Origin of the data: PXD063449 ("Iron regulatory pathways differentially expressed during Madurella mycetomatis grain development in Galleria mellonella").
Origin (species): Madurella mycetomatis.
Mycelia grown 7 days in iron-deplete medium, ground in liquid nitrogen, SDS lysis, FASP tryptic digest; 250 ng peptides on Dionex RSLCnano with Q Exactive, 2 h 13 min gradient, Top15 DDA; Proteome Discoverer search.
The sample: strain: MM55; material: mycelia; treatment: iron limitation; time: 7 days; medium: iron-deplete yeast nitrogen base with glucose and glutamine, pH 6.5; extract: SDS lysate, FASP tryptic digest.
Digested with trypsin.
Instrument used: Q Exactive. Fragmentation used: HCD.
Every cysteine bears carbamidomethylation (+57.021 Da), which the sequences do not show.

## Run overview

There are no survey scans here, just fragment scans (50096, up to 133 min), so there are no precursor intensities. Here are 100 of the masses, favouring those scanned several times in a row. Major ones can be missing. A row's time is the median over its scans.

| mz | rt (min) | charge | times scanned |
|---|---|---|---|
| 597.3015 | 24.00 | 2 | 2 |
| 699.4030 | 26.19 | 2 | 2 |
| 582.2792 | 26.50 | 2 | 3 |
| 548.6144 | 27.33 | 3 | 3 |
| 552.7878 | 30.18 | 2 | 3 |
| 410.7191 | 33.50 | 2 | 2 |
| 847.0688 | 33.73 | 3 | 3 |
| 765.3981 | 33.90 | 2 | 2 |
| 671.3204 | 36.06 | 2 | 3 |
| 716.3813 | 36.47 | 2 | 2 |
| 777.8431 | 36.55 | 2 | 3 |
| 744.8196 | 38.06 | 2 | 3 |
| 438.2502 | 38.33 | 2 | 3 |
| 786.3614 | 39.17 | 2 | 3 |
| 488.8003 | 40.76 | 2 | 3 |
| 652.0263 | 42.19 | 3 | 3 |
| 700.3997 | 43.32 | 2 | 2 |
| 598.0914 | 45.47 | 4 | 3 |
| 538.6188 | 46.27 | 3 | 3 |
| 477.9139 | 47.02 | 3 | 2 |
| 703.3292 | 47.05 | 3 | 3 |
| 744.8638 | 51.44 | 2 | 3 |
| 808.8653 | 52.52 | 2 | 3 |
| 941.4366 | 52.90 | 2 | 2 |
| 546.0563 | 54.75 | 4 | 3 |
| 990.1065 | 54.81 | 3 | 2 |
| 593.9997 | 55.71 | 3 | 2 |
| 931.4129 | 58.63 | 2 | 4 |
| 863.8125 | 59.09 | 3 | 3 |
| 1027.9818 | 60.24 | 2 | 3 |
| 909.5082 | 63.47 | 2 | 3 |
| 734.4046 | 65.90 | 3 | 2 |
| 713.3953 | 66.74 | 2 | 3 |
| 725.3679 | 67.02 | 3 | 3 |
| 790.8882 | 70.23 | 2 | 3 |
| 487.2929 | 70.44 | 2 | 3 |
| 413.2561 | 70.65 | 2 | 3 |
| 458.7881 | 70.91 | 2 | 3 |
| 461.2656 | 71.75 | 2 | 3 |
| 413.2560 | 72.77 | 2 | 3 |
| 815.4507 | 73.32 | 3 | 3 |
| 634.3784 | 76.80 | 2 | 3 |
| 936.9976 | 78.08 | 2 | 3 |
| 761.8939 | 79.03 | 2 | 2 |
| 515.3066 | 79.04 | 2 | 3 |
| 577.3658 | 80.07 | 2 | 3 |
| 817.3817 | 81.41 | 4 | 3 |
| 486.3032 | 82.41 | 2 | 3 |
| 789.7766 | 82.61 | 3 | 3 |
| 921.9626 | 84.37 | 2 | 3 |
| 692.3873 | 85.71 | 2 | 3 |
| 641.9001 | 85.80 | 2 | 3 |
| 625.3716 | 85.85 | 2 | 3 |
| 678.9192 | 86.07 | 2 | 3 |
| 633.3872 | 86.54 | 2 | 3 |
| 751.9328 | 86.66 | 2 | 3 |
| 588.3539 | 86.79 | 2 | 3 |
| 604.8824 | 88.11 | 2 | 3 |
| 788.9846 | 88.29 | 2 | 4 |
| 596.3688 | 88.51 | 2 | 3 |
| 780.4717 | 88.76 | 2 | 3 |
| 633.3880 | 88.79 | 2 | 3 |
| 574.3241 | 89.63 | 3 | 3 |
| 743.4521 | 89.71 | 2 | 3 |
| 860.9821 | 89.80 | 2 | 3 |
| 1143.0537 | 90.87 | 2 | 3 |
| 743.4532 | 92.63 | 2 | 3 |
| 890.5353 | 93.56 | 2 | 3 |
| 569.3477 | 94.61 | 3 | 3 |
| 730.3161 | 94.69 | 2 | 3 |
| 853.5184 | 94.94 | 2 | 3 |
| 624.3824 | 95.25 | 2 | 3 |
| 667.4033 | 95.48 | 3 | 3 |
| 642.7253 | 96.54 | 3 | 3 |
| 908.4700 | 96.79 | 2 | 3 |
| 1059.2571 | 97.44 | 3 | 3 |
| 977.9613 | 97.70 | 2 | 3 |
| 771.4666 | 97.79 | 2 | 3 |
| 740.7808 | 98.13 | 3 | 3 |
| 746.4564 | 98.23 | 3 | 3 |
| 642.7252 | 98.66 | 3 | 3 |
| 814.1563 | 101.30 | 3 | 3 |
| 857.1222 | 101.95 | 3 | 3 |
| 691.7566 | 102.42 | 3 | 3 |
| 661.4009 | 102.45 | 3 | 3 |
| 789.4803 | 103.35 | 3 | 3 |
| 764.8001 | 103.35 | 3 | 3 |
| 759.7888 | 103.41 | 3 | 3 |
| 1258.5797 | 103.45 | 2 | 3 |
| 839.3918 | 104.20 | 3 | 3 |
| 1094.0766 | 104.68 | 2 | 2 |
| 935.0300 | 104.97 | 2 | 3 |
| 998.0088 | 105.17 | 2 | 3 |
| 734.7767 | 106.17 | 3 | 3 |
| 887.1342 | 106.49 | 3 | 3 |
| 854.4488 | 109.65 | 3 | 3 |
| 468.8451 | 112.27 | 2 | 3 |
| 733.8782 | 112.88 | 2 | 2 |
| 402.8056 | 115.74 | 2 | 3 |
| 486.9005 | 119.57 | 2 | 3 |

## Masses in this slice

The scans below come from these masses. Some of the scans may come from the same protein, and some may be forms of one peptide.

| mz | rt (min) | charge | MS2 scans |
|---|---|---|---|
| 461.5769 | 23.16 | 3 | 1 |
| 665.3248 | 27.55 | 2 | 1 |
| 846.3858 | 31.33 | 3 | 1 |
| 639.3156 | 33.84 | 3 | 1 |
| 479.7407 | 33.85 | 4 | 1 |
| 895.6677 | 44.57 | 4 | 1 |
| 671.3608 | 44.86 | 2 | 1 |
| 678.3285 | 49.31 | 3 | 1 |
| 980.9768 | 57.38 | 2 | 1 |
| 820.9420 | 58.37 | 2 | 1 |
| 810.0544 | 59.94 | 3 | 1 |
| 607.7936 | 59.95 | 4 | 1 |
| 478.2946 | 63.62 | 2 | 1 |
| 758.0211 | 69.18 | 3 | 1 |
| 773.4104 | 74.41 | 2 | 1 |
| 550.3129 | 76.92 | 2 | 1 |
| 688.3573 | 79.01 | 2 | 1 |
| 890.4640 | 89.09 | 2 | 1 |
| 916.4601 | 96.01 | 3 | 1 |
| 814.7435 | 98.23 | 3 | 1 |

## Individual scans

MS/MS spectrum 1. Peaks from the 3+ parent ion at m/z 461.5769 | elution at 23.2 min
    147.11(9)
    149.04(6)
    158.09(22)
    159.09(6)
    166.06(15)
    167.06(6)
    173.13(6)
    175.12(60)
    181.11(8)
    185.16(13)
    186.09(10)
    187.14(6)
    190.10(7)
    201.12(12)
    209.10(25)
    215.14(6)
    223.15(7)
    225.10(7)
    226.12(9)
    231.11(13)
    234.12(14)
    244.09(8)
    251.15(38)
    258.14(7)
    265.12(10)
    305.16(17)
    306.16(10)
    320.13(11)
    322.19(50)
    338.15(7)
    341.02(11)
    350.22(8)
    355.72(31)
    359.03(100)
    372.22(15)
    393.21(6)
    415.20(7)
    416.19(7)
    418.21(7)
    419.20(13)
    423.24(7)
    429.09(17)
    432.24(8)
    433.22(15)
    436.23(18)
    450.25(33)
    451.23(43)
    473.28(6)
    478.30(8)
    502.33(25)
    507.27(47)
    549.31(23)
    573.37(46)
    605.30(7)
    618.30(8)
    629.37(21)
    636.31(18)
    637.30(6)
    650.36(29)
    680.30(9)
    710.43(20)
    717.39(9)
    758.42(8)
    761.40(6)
Proposed peptide: LHAEPGQTVQFR
ID confidence: almost certain
From: Beta-glucosidase cel3A (MMYC01_203189, A0A175WCP3)
Fragment ions: y1-NH3 158.09; y1 175.12; a2 223.15; b4 2+ 226.12; b2 251.15; y2-NH3 305.16; HAE-H2O internal 320.13; b3 322.19; HAE internal 338.15; a4 423.24; y3-H2O 432.24; b4-H2O 433.22; y3 450.25; b4 451.23; y4 549.31; b6 605.30; y5 650.36
Another precursor seems to contribute: KTYINEEANFR (3+), giving b3 393.21; y3 436.23; y4 507.27; y5 636.31

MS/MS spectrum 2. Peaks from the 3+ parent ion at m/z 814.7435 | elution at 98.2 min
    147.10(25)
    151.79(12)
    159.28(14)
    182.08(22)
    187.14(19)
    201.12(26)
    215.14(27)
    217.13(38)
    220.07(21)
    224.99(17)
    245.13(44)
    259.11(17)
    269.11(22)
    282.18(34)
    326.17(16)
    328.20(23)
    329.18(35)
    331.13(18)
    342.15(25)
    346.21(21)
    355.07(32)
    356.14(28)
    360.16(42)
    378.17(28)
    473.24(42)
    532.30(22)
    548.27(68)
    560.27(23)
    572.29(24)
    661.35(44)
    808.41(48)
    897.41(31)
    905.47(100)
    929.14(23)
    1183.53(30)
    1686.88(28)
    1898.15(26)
Proposed peptide: YGSQVQSFVADLELPFLSDQAK
ID confidence: highly likely
From: glutaminase (MMYC01_203933, A0A175WC09)
Fragment ions: y2-NH3 201.12; y3-H2O 328.20; y3-NH3 329.18; SDQ internal 331.13; y3 346.21; y5 548.27; PFLSD internal 560.27; y6 661.35; y7 808.41; b8 897.41; y8 905.47

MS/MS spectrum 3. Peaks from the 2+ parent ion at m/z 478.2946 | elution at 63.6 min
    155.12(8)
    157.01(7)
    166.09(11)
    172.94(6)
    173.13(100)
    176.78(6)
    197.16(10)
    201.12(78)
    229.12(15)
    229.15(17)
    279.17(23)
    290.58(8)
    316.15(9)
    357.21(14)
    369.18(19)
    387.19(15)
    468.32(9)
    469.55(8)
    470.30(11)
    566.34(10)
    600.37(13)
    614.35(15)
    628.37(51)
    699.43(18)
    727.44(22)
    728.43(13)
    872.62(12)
Proposed peptide: KLDLSAVLP
ID confidence: almost certain
From: Beta-glucosidase cel3A (MMYC01_203189, A0A175WCP3)
Fragment ions: y2 229.15; b5 2+ 279.17; DLS internal 316.15; b3 357.21; DLSA internal 387.19; b4 470.30; a6 600.37; b6 628.37; b7 727.44

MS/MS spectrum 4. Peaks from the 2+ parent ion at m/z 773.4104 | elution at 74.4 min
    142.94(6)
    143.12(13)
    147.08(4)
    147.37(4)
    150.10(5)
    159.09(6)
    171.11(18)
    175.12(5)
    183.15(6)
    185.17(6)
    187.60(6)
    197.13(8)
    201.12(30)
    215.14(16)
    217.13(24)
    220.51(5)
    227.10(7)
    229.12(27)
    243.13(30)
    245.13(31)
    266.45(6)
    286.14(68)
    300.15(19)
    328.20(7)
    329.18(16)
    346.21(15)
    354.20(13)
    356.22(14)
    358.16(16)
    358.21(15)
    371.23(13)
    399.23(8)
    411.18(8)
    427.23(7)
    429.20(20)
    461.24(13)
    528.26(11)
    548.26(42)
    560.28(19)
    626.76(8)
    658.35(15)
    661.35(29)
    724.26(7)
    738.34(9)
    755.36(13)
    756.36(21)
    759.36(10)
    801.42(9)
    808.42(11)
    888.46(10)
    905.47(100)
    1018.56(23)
Against scan 2, this peptide measures about 896.40 Da lighter. Recurring here: scan 2's y3, y5, y6, y7 and y8.
Proposed peptide: VADLELPFLSDQAK
ID confidence: almost certain
From: glutaminase (MMYC01_203933, A0A175WC09)
Fragment ions: a2 143.12; b2 171.11; y2-NH3 201.12; LE-CO internal 215.14; PF-CO internal 217.13; DL internal 229.12; LE internal 243.13; PF internal 245.13; b3 286.14; ADL internal 300.15; y3-H2O 328.20; y3-NH3 329.18; y3 346.21; LEL internal 356.22; DLE internal 358.16; LPF internal 358.21; a4 371.23; b4 399.23; ADLE internal 429.20; y4 461.24; b5 528.26; y5 548.26; y6 661.35; y7 808.42; y8 905.47; y9 1018.56

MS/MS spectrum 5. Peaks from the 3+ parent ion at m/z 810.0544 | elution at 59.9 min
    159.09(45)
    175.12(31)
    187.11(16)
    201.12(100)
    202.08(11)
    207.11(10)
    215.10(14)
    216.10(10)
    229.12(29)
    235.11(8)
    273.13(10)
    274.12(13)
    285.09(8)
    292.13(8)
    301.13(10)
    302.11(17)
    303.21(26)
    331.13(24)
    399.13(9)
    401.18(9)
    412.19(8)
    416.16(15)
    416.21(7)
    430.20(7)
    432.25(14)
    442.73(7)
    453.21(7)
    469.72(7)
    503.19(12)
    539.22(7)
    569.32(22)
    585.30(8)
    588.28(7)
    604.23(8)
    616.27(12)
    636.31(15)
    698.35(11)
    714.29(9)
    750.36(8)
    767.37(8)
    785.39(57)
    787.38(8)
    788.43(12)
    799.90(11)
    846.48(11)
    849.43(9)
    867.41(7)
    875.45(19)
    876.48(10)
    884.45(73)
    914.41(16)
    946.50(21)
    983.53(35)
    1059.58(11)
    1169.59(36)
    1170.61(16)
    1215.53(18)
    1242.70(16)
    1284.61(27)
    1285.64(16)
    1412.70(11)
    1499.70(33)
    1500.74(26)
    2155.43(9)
Proposed peptide: DLSNWDVVSQDWVVSEHEKR
ID confidence: almost certain
From: Beta-glucosidase cel3A (MMYC01_203189, A0A175WCP3)
Fragment ions: immonium W 159.09; y1 175.12; VS internal 187.11; a2 201.12; SN internal 202.08; DV internal 215.10; SQ internal 216.10; b2 229.12; NW-CO internal 273.13; WD-CO internal 274.12; NW internal 301.13; WD internal 302.11; y2 303.21; SQD internal 331.13; WDV internal 401.18; b4-H2O 412.19; NWD internal 416.16; b4 430.20; y3 432.25; y7 2+ 442.73; y4 569.32; y9 2+ 585.30; a5 588.28; b5 616.27; y5 698.35; b6-NH3 714.29; y12 2+ 750.36; y6-H2O 767.37; y6 785.39; y13 2+ 799.90; y14 2+ 849.43; y7 884.45; y8 983.53; y9 1169.59; y10 1284.61; y11 1412.70; y12 1499.70

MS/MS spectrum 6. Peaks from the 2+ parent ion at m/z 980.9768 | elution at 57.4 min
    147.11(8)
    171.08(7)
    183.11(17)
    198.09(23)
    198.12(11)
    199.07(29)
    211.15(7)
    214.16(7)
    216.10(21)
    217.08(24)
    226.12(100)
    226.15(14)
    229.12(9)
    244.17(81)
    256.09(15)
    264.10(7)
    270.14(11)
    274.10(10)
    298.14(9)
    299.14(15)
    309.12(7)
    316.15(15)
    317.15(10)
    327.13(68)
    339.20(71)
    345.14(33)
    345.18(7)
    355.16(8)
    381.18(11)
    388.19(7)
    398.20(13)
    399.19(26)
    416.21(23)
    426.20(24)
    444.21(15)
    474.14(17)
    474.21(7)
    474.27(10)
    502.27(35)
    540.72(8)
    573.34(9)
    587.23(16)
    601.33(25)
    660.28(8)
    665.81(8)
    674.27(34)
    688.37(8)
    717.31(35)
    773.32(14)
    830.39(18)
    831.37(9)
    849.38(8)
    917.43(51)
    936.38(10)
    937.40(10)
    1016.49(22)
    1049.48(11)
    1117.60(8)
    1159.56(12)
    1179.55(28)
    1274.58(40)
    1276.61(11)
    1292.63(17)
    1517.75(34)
Proposed peptide: AGSEVPQLYVSLGGEDDPK
ID confidence: almost certain
From: Beta-glucosidase cel3A (MMYC01_203189, A0A175WCP3)
Fragment ions: y1 147.11; b3-H2O 198.09; b3 216.10; y2-H2O 226.15; y2 244.17; GSE-H2O internal 256.09; GSE internal 274.10; SEV-H2O internal 298.14; SEV internal 316.15; a4 317.15; b4-H2O 327.13; PQL internal 339.20; b4 345.14; a5 416.21; b5-H2O 426.20; b5 444.21; PQLY internal 502.27; PQLYV internal 601.33; y6 660.28; PQLYVS internal 688.37; y7 717.31; y8 830.39; y9 917.43; y10 1016.49; y11 1179.55; y12 1292.63; y14 1517.75

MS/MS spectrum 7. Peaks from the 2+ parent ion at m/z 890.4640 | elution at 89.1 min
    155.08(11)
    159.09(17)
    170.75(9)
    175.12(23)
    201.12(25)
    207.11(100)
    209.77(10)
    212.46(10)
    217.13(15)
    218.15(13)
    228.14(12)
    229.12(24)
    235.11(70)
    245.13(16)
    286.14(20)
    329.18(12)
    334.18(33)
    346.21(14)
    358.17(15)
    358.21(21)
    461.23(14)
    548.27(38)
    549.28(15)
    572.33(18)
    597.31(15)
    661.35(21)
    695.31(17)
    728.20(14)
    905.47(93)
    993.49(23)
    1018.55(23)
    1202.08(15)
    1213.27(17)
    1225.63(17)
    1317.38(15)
Compared with scan 4, the neutral mass is about 234.11 Da heavier. The peaks in common include scan 4's y3, y4, y5, y6, y8 and y9.
Proposed peptide: SFVADLELPFLSDQAK
ID confidence: almost certain
From: glutaminase (MMYC01_203933, A0A175WC09)
Fragment ions: y2-NH3 201.12; a2 207.11; PF-CO internal 217.13; y2 218.15; DL internal 229.12; b2 235.11; PF internal 245.13; VAD internal 286.14; y3-NH3 329.18; b3 334.18; y3 346.21; LPF internal 358.21; y4 461.23; y5 548.27; y6 661.35; y8 905.47; y9 1018.55

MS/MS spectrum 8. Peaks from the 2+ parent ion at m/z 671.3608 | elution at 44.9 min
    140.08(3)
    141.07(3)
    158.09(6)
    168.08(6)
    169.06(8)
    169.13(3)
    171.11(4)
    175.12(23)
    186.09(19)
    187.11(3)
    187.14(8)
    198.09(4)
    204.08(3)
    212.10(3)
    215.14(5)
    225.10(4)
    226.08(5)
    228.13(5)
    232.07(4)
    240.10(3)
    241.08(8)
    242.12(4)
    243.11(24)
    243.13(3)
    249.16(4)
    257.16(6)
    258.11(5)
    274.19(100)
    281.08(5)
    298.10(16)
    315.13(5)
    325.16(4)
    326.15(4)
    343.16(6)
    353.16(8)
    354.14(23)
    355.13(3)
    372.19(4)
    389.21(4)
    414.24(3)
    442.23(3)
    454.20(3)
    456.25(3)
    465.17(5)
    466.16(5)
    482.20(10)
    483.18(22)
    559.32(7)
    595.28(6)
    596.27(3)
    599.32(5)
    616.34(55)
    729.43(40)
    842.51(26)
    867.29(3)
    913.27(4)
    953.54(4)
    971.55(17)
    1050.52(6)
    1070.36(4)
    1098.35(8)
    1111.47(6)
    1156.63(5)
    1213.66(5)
Proposed peptide: QGGQELIGGLDVR
ID confidence: almost certain
From: glutaminase (MMYC01_203933, A0A175WC09)
Fragment ions: a2 158.09; b2-H2O 168.08; b2-NH3 169.06; IG internal 171.11; y1 175.12; b2 186.09; EL-CO internal 215.14; b3-H2O 225.10; b3-NH3 226.08; IGG internal 228.13; QE-H2O internal 240.10; b3 243.11; EL internal 243.13; y2-NH3 257.16; QE internal 258.11; y2 274.19; GQE internal 315.13; GGLD internal 343.16; b4-H2O 353.16; b4-NH3 354.14; y3-NH3 372.19; y3 389.21; b5-H2O 482.20; b5-NH3 483.18; y5 559.32; b6-H2O 595.28; b6-NH3 596.27; y6-NH3 599.32; y6 616.34; y7 729.43; y8 842.51; y9-H2O 953.54; y9 971.55; b11-H2O 1050.52; y11 1156.63; y12 1213.66

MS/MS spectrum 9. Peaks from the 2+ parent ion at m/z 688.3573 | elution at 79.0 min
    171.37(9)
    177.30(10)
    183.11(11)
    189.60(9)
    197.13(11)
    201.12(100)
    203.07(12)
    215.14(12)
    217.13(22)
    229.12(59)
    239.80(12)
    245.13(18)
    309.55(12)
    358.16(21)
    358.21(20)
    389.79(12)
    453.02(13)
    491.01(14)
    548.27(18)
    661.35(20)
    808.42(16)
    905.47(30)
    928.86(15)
Compared with scan 4, this peptide measures about 170.11 Da lighter. The peaks in common include scan 4's y5, y6, y7 and y8. Shifted by that mass: scan 4's b4 to 229.12 (b2 here).
Proposed peptide: DLELPFLSDQAK
ID confidence: almost certain
From: glutaminase (MMYC01_203933, A0A175WC09)
Fragment ions: a2 201.12; SD internal 203.07; PF-CO internal 217.13; b2 229.12; PF internal 245.13; b3 358.16; LPF internal 358.21; y5 548.27; y6 661.35; y7 808.42; y8 905.47

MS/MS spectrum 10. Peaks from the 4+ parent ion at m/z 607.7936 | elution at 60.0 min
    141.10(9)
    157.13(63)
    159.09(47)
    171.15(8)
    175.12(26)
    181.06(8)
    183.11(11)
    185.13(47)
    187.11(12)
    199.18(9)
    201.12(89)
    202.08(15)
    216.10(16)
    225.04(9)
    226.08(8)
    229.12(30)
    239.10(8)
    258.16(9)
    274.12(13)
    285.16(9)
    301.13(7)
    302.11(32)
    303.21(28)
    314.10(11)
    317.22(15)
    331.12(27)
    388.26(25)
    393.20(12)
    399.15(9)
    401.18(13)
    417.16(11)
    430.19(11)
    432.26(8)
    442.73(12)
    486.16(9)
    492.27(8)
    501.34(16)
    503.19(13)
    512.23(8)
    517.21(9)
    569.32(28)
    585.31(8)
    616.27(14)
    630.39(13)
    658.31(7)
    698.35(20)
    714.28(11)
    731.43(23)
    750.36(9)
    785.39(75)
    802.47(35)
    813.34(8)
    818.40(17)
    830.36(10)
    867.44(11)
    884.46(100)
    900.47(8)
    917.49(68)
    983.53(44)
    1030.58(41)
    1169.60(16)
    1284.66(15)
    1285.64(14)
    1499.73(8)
The same neutral mass as scan 5, in a different charge state and at about the same time. The peaks in common include scan 5's y5, y6, y7, y7 2+, y8, y9, y9 2+ and y12 2+.
Proposed peptide: DLSNWDVVSQDWVVSEHEKR
ID confidence: almost certain
From: Beta-glucosidase cel3A (MMYC01_203189, A0A175WCP3)
Fragment ions: immonium W 159.09; y1 175.12; VS internal 187.11; a2 201.12; SN internal 202.08; SQ internal 216.10; b2 229.12; WD-CO internal 274.12; y4 2+ 285.16; NW internal 301.13; WD internal 302.11; y2 303.21; SQD internal 331.12; y6 2+ 393.20; WDV internal 401.18; y3 432.26; y7 2+ 442.73; y8 2+ 492.27; SNWD internal 503.19; SQDW internal 517.21; y4 569.32; y9 2+ 585.31; b5 616.27; y5 698.35; b6-NH3 714.28; y12 2+ 750.36; y6 785.39; b7-NH3 813.34; b7 830.36; y7-NH3 867.44; y7 884.46; y8 983.53; y9 1169.60; y12 1499.73
Another precursor seems to contribute: ALLDATEIAGLK (2+), giving b2 185.13; y3 317.22; y4 388.26; y5 501.34; y7 731.43; y8 802.47; y9 917.49; y10 1030.58

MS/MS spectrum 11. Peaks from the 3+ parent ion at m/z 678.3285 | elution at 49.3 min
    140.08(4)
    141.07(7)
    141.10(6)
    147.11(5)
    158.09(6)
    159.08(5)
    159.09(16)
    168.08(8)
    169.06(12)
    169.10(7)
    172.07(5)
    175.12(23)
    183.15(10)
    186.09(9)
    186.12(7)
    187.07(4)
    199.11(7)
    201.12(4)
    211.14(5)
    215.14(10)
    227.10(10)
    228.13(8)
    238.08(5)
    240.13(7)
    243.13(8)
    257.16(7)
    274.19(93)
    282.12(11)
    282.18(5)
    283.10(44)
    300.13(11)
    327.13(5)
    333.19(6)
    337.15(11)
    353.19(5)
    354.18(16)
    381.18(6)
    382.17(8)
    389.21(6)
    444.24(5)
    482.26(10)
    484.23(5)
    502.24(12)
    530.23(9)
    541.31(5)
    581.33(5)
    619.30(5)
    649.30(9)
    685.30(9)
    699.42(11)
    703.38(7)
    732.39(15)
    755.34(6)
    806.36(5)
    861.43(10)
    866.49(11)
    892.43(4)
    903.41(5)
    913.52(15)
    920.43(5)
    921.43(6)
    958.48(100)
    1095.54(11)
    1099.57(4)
Proposed peptide: QGNVFGTSFHPELTEDVR
ID confidence: almost certain
From: glutaminase (MMYC01_203933, A0A175WC09)
Fragment ions: GT-H2O internal 141.07; a2 158.09; GT internal 159.08; b2-H2O 168.08; b2-NH3 169.06; GN internal 172.07; y1 175.12; b2 186.09; PE-CO internal 199.11; LT internal 215.14; PE internal 227.10; EL internal 243.13; y2-NH3 257.16; y2 274.19; b3-H2O 282.12; b3-NH3 283.10; b3 300.13; b4-H2O 381.18; b4-NH3 382.17; y3 389.21; y5 619.30; PELTED internal 685.30; y6 732.39; y7 861.43; b9-H2O 920.43; y8 958.48; y9 1095.54

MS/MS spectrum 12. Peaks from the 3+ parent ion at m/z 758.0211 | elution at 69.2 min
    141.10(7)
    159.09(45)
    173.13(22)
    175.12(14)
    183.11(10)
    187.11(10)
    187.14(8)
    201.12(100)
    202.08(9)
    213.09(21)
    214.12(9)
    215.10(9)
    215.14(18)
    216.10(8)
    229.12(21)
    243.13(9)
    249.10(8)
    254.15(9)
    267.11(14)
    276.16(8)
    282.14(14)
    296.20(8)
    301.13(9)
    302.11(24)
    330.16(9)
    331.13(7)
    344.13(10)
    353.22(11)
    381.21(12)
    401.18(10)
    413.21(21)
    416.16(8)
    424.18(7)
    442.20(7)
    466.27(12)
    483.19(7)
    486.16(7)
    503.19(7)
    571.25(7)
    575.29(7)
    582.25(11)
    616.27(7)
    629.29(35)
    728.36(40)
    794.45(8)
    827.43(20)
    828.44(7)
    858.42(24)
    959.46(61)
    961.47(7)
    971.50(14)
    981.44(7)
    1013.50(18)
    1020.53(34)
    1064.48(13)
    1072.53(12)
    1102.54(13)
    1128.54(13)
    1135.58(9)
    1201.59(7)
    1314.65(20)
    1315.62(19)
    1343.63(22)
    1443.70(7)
Compared with scan 5, this peptide measures about 156.10 Da lighter. The peaks in common include that scan's b2 and b5. Moved by the same mass: scan 5's y3 to 276.16 (y2 here), y4 to 413.21 (y3 here), y6 to 629.29 (y5 here), y7 to 728.36 (y6 here), y8 to 827.43 (y7 here).
Proposed peptide: DLSNWDVVSQDWVVSEHEK
ID confidence: almost certain
From: Beta-glucosidase cel3A (MMYC01_203189, A0A175WCP3)
Fragment ions: immonium W 159.09; a2 201.12; b2 229.12; y2 276.16; SQD internal 331.13; WDV internal 401.18; y3 413.21; NWD internal 416.16; SEHE internal 483.19; SNWD internal 503.19; b5 616.27; y5 629.29; y6 728.36; y7 827.43; y8 1013.50; y9 1128.54; y11 1343.63

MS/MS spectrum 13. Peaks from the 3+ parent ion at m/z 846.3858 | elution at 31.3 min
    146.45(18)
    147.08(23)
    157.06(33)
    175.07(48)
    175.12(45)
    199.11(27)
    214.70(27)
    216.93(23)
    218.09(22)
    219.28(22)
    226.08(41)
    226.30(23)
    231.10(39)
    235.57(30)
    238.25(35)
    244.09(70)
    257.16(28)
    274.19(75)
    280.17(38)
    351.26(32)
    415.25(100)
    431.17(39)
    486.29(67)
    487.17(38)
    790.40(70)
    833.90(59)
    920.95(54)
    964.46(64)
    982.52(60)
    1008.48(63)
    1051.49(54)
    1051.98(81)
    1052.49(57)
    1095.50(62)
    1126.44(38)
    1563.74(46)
Proposed peptide: SSSSSSSSSSSPQSERPFTFSEVR
ID confidence: highly likely
From: glutaminase (MMYC01_203933, A0A175WC09)
Fragment ions: a2 147.08; b2-H2O 157.06; b2 175.07; y1 175.12; b3-H2O 244.09; y2-NH3 257.16; y2 274.19; y13 2+ 790.40; y16 2+ 920.95; y17 2+ 964.46; y19 2+ 1051.49

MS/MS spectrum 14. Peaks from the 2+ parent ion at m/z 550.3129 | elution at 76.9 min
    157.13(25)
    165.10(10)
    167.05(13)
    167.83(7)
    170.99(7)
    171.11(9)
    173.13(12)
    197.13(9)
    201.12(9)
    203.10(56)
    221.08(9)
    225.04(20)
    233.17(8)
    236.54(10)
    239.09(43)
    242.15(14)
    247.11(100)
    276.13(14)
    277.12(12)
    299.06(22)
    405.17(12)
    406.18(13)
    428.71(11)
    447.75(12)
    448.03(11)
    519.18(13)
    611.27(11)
Proposed peptide: no confident match

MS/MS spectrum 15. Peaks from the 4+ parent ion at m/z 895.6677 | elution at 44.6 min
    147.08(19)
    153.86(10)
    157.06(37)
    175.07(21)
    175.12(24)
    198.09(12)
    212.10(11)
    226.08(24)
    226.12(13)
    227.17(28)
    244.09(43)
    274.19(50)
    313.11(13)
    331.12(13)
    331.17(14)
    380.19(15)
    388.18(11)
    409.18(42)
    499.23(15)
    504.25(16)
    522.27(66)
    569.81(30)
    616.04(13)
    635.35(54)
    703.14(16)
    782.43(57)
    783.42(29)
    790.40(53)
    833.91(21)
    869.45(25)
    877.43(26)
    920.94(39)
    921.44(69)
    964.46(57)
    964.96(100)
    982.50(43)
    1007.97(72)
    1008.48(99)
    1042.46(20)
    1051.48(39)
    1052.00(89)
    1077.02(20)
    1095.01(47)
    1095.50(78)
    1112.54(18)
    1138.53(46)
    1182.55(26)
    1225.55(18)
Relative to scan 13, this peptide measures about 1042.51 Da heavier. Recurring here: scan 13's y1, y2, y13 2+, y16 2+, y17 2+ and y19 2+.
Proposed peptide: AAEHILFSSSSSSSSSSSSSSPQSERPFTFSEVR
ID confidence: almost certain
From: glutaminase (MMYC01_203933, A0A175WC09)
Fragment ions: SS-CO internal 147.08; SS-H2O internal 157.06; SS internal 175.07; y1 175.12; PQ internal 226.12; IL internal 227.17; y2 274.19; EHI internal 380.19; b4 409.18; b5-H2O 504.25; b5 522.27; y9 2+ 569.81; b6 635.35; b7 782.43; y13 2+ 790.40; y14 2+ 833.91; b8 869.45; y15 2+ 877.43; y16 2+ 920.94; y16 2+ isotope 921.44; y17 2+ 964.46; y17 2+ isotope 964.96; y8 982.50; y18 2+ 1007.97; y19 2+ 1051.48; y20 2+ 1095.01; b11-H2O 1112.54; y21 2+ 1138.53; y23 2+ 1225.55

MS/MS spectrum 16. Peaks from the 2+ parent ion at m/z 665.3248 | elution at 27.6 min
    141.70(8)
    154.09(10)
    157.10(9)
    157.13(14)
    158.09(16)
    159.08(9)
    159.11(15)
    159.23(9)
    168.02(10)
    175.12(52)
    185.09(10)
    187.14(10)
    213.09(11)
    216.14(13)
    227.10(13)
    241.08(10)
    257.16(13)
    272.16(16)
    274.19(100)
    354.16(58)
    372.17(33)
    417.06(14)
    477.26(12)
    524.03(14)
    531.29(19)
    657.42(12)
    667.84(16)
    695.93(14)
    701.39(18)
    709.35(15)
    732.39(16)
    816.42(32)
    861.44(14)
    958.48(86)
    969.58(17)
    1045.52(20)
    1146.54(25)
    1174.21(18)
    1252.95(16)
Against scan 11, the neutral mass is about 703.33 Da lighter. The peaks in common include that scan's y1, y2, y6, y7 and y8.
Proposed peptide: SFHPELTEDVR
ID confidence: almost certain
From: glutaminase (MMYC01_203933, A0A175WC09)
Fragment ions: y1-NH3 158.09; y1 175.12; PE internal 227.10; y2-NH3 257.16; y2 274.19; b3-H2O 354.16; b3 372.17; y6 732.39; y7 861.44; y8 958.48

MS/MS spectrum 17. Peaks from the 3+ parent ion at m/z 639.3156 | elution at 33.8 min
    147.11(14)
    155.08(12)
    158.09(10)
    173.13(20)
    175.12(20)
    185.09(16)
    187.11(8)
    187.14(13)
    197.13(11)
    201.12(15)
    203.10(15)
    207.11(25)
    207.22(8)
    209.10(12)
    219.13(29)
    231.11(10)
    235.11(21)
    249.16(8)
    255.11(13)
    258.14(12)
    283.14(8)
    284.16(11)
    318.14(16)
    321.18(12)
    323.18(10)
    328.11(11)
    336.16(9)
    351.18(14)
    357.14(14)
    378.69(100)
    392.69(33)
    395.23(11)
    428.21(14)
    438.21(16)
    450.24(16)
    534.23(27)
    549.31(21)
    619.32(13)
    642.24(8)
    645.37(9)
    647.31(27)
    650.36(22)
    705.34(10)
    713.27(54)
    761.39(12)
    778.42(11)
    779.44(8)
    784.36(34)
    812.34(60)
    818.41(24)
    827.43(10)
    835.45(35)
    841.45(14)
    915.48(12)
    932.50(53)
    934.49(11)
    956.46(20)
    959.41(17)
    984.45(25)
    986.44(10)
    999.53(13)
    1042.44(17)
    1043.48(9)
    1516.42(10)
Relative to scan 1, this peptide measures about 533.22 Da heavier. The peaks in common include that scan's y1, y3, y4 and y5. Shifted by that mass: scan 1's b4 to 984.45 (b8 here).
Proposed peptide: DFDRLHAEPGQTVQFR
ID confidence: almost certain
From: Beta-glucosidase cel3A (MMYC01_203189, A0A175WCP3)
Fragment ions: y1-NH3 158.09; y1 175.12; a2 235.11; PGQ internal 283.14; b6 2+ 392.69; b7 2+ 428.21; y3 450.24; b4 534.23; y4 549.31; a5 619.32; b5 647.31; y5 650.36; y6-NH3 761.39; y6 778.42; y7-NH3 818.41; y14 2+ 827.43; y7 835.45; y8-NH3 915.48; y8 932.50; a8 956.46; b8 984.45

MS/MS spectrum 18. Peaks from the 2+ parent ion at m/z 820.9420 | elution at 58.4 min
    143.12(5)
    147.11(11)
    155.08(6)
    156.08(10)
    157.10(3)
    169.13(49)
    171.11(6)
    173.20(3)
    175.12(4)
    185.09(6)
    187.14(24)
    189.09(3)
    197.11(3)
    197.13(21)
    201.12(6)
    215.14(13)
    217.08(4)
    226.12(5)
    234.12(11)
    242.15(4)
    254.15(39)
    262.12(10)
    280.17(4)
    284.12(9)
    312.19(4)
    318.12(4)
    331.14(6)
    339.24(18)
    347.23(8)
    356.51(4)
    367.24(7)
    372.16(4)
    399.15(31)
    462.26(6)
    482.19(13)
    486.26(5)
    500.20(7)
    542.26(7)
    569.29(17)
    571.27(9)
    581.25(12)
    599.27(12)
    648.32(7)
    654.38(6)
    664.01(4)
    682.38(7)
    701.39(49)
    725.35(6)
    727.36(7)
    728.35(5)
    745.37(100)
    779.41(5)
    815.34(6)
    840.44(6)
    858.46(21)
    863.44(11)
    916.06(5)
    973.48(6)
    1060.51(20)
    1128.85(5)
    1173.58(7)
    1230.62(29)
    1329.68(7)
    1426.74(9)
Proposed peptide: TLPVGLSDIPGEDTVK
ID confidence: almost certain
From: Casein kinase II subunit beta (MMYC01_209534, A0A175VT81)
Fragment ions: GL-CO internal 143.12; y1 147.11; PG internal 155.08; VG internal 157.10; GL internal 171.11; a2 187.14; DT-CO internal 189.09; b2-H2O 197.13; LS internal 201.12; b2 215.14; DT internal 217.08; PVG internal 254.15; PGE internal 284.12; b3 312.19; y3 347.23; LPVG internal 367.24; PGED internal 399.15; y4 462.26; PGEDT internal 500.20; PVGLSD internal 569.29; PGEDTV internal 599.27; y6 648.32; y7-H2O 727.36; y7-NH3 728.35; y7 745.37; y8-H2O 840.44; y8 858.46; y9 973.48; y10 1060.51; y12 1230.62; y13 1329.68; y14 1426.74

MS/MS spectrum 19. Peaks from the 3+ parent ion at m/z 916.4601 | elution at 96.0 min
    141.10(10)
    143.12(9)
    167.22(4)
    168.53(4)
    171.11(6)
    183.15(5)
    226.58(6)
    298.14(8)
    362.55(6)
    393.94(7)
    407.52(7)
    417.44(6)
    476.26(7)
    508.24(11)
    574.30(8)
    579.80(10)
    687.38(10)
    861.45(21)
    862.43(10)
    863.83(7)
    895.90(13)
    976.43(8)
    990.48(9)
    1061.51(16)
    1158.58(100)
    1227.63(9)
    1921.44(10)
Proposed peptide: GIITDDAFDTISNLLPAESSLSAGPSR
ID confidence: highly likely
From: Protein csh3 (MMYC01_209405, A0A175VPU3)
Fragment ions: a2 143.12; b2 171.11; PAE internal 298.14; y6 574.30; y12 2+ 579.80; y7 687.38; y9 861.45; y10 990.48; y11 1061.51; y12 1158.58

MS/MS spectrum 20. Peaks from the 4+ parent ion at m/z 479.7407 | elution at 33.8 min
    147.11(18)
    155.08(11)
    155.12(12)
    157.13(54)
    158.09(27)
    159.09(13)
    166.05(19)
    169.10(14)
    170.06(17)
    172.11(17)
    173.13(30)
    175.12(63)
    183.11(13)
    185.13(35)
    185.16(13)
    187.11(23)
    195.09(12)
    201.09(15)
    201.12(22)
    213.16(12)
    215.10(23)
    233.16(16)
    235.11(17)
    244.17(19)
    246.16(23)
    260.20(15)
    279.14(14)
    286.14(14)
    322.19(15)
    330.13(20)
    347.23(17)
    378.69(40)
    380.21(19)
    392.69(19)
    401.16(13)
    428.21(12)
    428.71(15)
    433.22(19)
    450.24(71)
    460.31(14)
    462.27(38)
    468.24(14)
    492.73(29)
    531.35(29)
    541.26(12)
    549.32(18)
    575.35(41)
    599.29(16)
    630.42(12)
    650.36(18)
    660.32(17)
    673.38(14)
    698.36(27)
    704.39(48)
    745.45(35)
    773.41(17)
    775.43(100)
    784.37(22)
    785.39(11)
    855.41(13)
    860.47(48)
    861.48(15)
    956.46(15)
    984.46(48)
Same neutral mass as scan 17, in a different charge state and at about the same time. Shared peaks include scan 17's b6 2+, b7 2+, b8, y1, y3, y4 and y5.
Proposed peptide: DFDRLHAEPGQTVQFR
ID confidence: almost certain
From: Beta-glucosidase cel3A (MMYC01_203189, A0A175WCP3)
Fragment ions: y1-NH3 158.09; y1 175.12; a2 235.11; y2 322.19; b6 2+ 392.69; b7 2+ 428.21; y3-NH3 433.22; y3 450.24; b8 2+ 492.73; b9 2+ 541.26; y4 549.32; y5 650.36; b6 784.37; b7 855.41; a8 956.46; b8 984.46

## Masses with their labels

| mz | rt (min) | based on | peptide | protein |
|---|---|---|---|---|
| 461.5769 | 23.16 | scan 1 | LHAEPGQTVQFR | Beta-glucosidase cel3A (A0A175WCP3) |
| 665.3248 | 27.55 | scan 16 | SFHPELTEDVR | glutaminase (A0A175WC09) |
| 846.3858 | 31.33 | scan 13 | SSSSSSSSSSSPQSERPFTFSEVR | glutaminase (A0A175WC09) |
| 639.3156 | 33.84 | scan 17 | DFDRLHAEPGQTVQFR | Beta-glucosidase cel3A (A0A175WCP3) |
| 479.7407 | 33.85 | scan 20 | DFDRLHAEPGQTVQFR | Beta-glucosidase cel3A (A0A175WCP3) |
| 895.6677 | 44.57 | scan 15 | AAEHILFSSSSSSSSSSSSSSPQSERPFTFSEVR | glutaminase (A0A175WC09) |
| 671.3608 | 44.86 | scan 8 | QGGQELIGGLDVR | glutaminase (A0A175WC09) |
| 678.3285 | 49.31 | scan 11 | QGNVFGTSFHPELTEDVR | glutaminase (A0A175WC09) |
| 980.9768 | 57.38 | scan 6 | AGSEVPQLYVSLGGEDDPK | Beta-glucosidase cel3A (A0A175WCP3) |
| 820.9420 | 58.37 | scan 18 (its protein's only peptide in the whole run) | TLPVGLSDIPGEDTVK | Casein kinase II subunit beta (A0A175VT81) (rests on one peptide) |
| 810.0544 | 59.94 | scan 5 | DLSNWDVVSQDWVVSEHEKR | Beta-glucosidase cel3A (A0A175WCP3) |
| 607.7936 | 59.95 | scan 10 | DLSNWDVVSQDWVVSEHEKR | Beta-glucosidase cel3A (A0A175WCP3) |
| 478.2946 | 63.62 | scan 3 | KLDLSAVLP | Beta-glucosidase cel3A (A0A175WCP3) |
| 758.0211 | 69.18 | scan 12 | DLSNWDVVSQDWVVSEHEK | Beta-glucosidase cel3A (A0A175WCP3) |
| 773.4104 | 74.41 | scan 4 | VADLELPFLSDQAK | glutaminase (A0A175WC09) |
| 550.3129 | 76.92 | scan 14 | unknown | - |
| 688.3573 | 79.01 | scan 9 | DLELPFLSDQAK | glutaminase (A0A175WC09) |
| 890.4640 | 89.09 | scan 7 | SFVADLELPFLSDQAK | glutaminase (A0A175WC09) |
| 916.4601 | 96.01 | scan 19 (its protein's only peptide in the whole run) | GIITDDAFDTISNLLPAESSLSAGPSR | Protein csh3 (A0A175VPU3) (rests on one peptide) |
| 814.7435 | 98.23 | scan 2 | YGSQVQSFVADLELPFLSDQAK | glutaminase (A0A175WC09) |

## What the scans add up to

- Scans 1, 3, 5, 6, 10, 12, 17 and 20: 6 peptides of Beta-glucosidase cel3A (MMYC01_203189, A0A175WCP3). These scans cover residues 790-808, 813-828, 835-854 and 863-871 of its 871 residues.
- Scans 2, 4, 7, 8, 9, 11, 13, 15 and 16: 9 peptides of glutaminase (MMYC01_203933, A0A175WC09). These scans cover residues 24-57, 121-133, 139-160 and 227-244 of its 268 residues.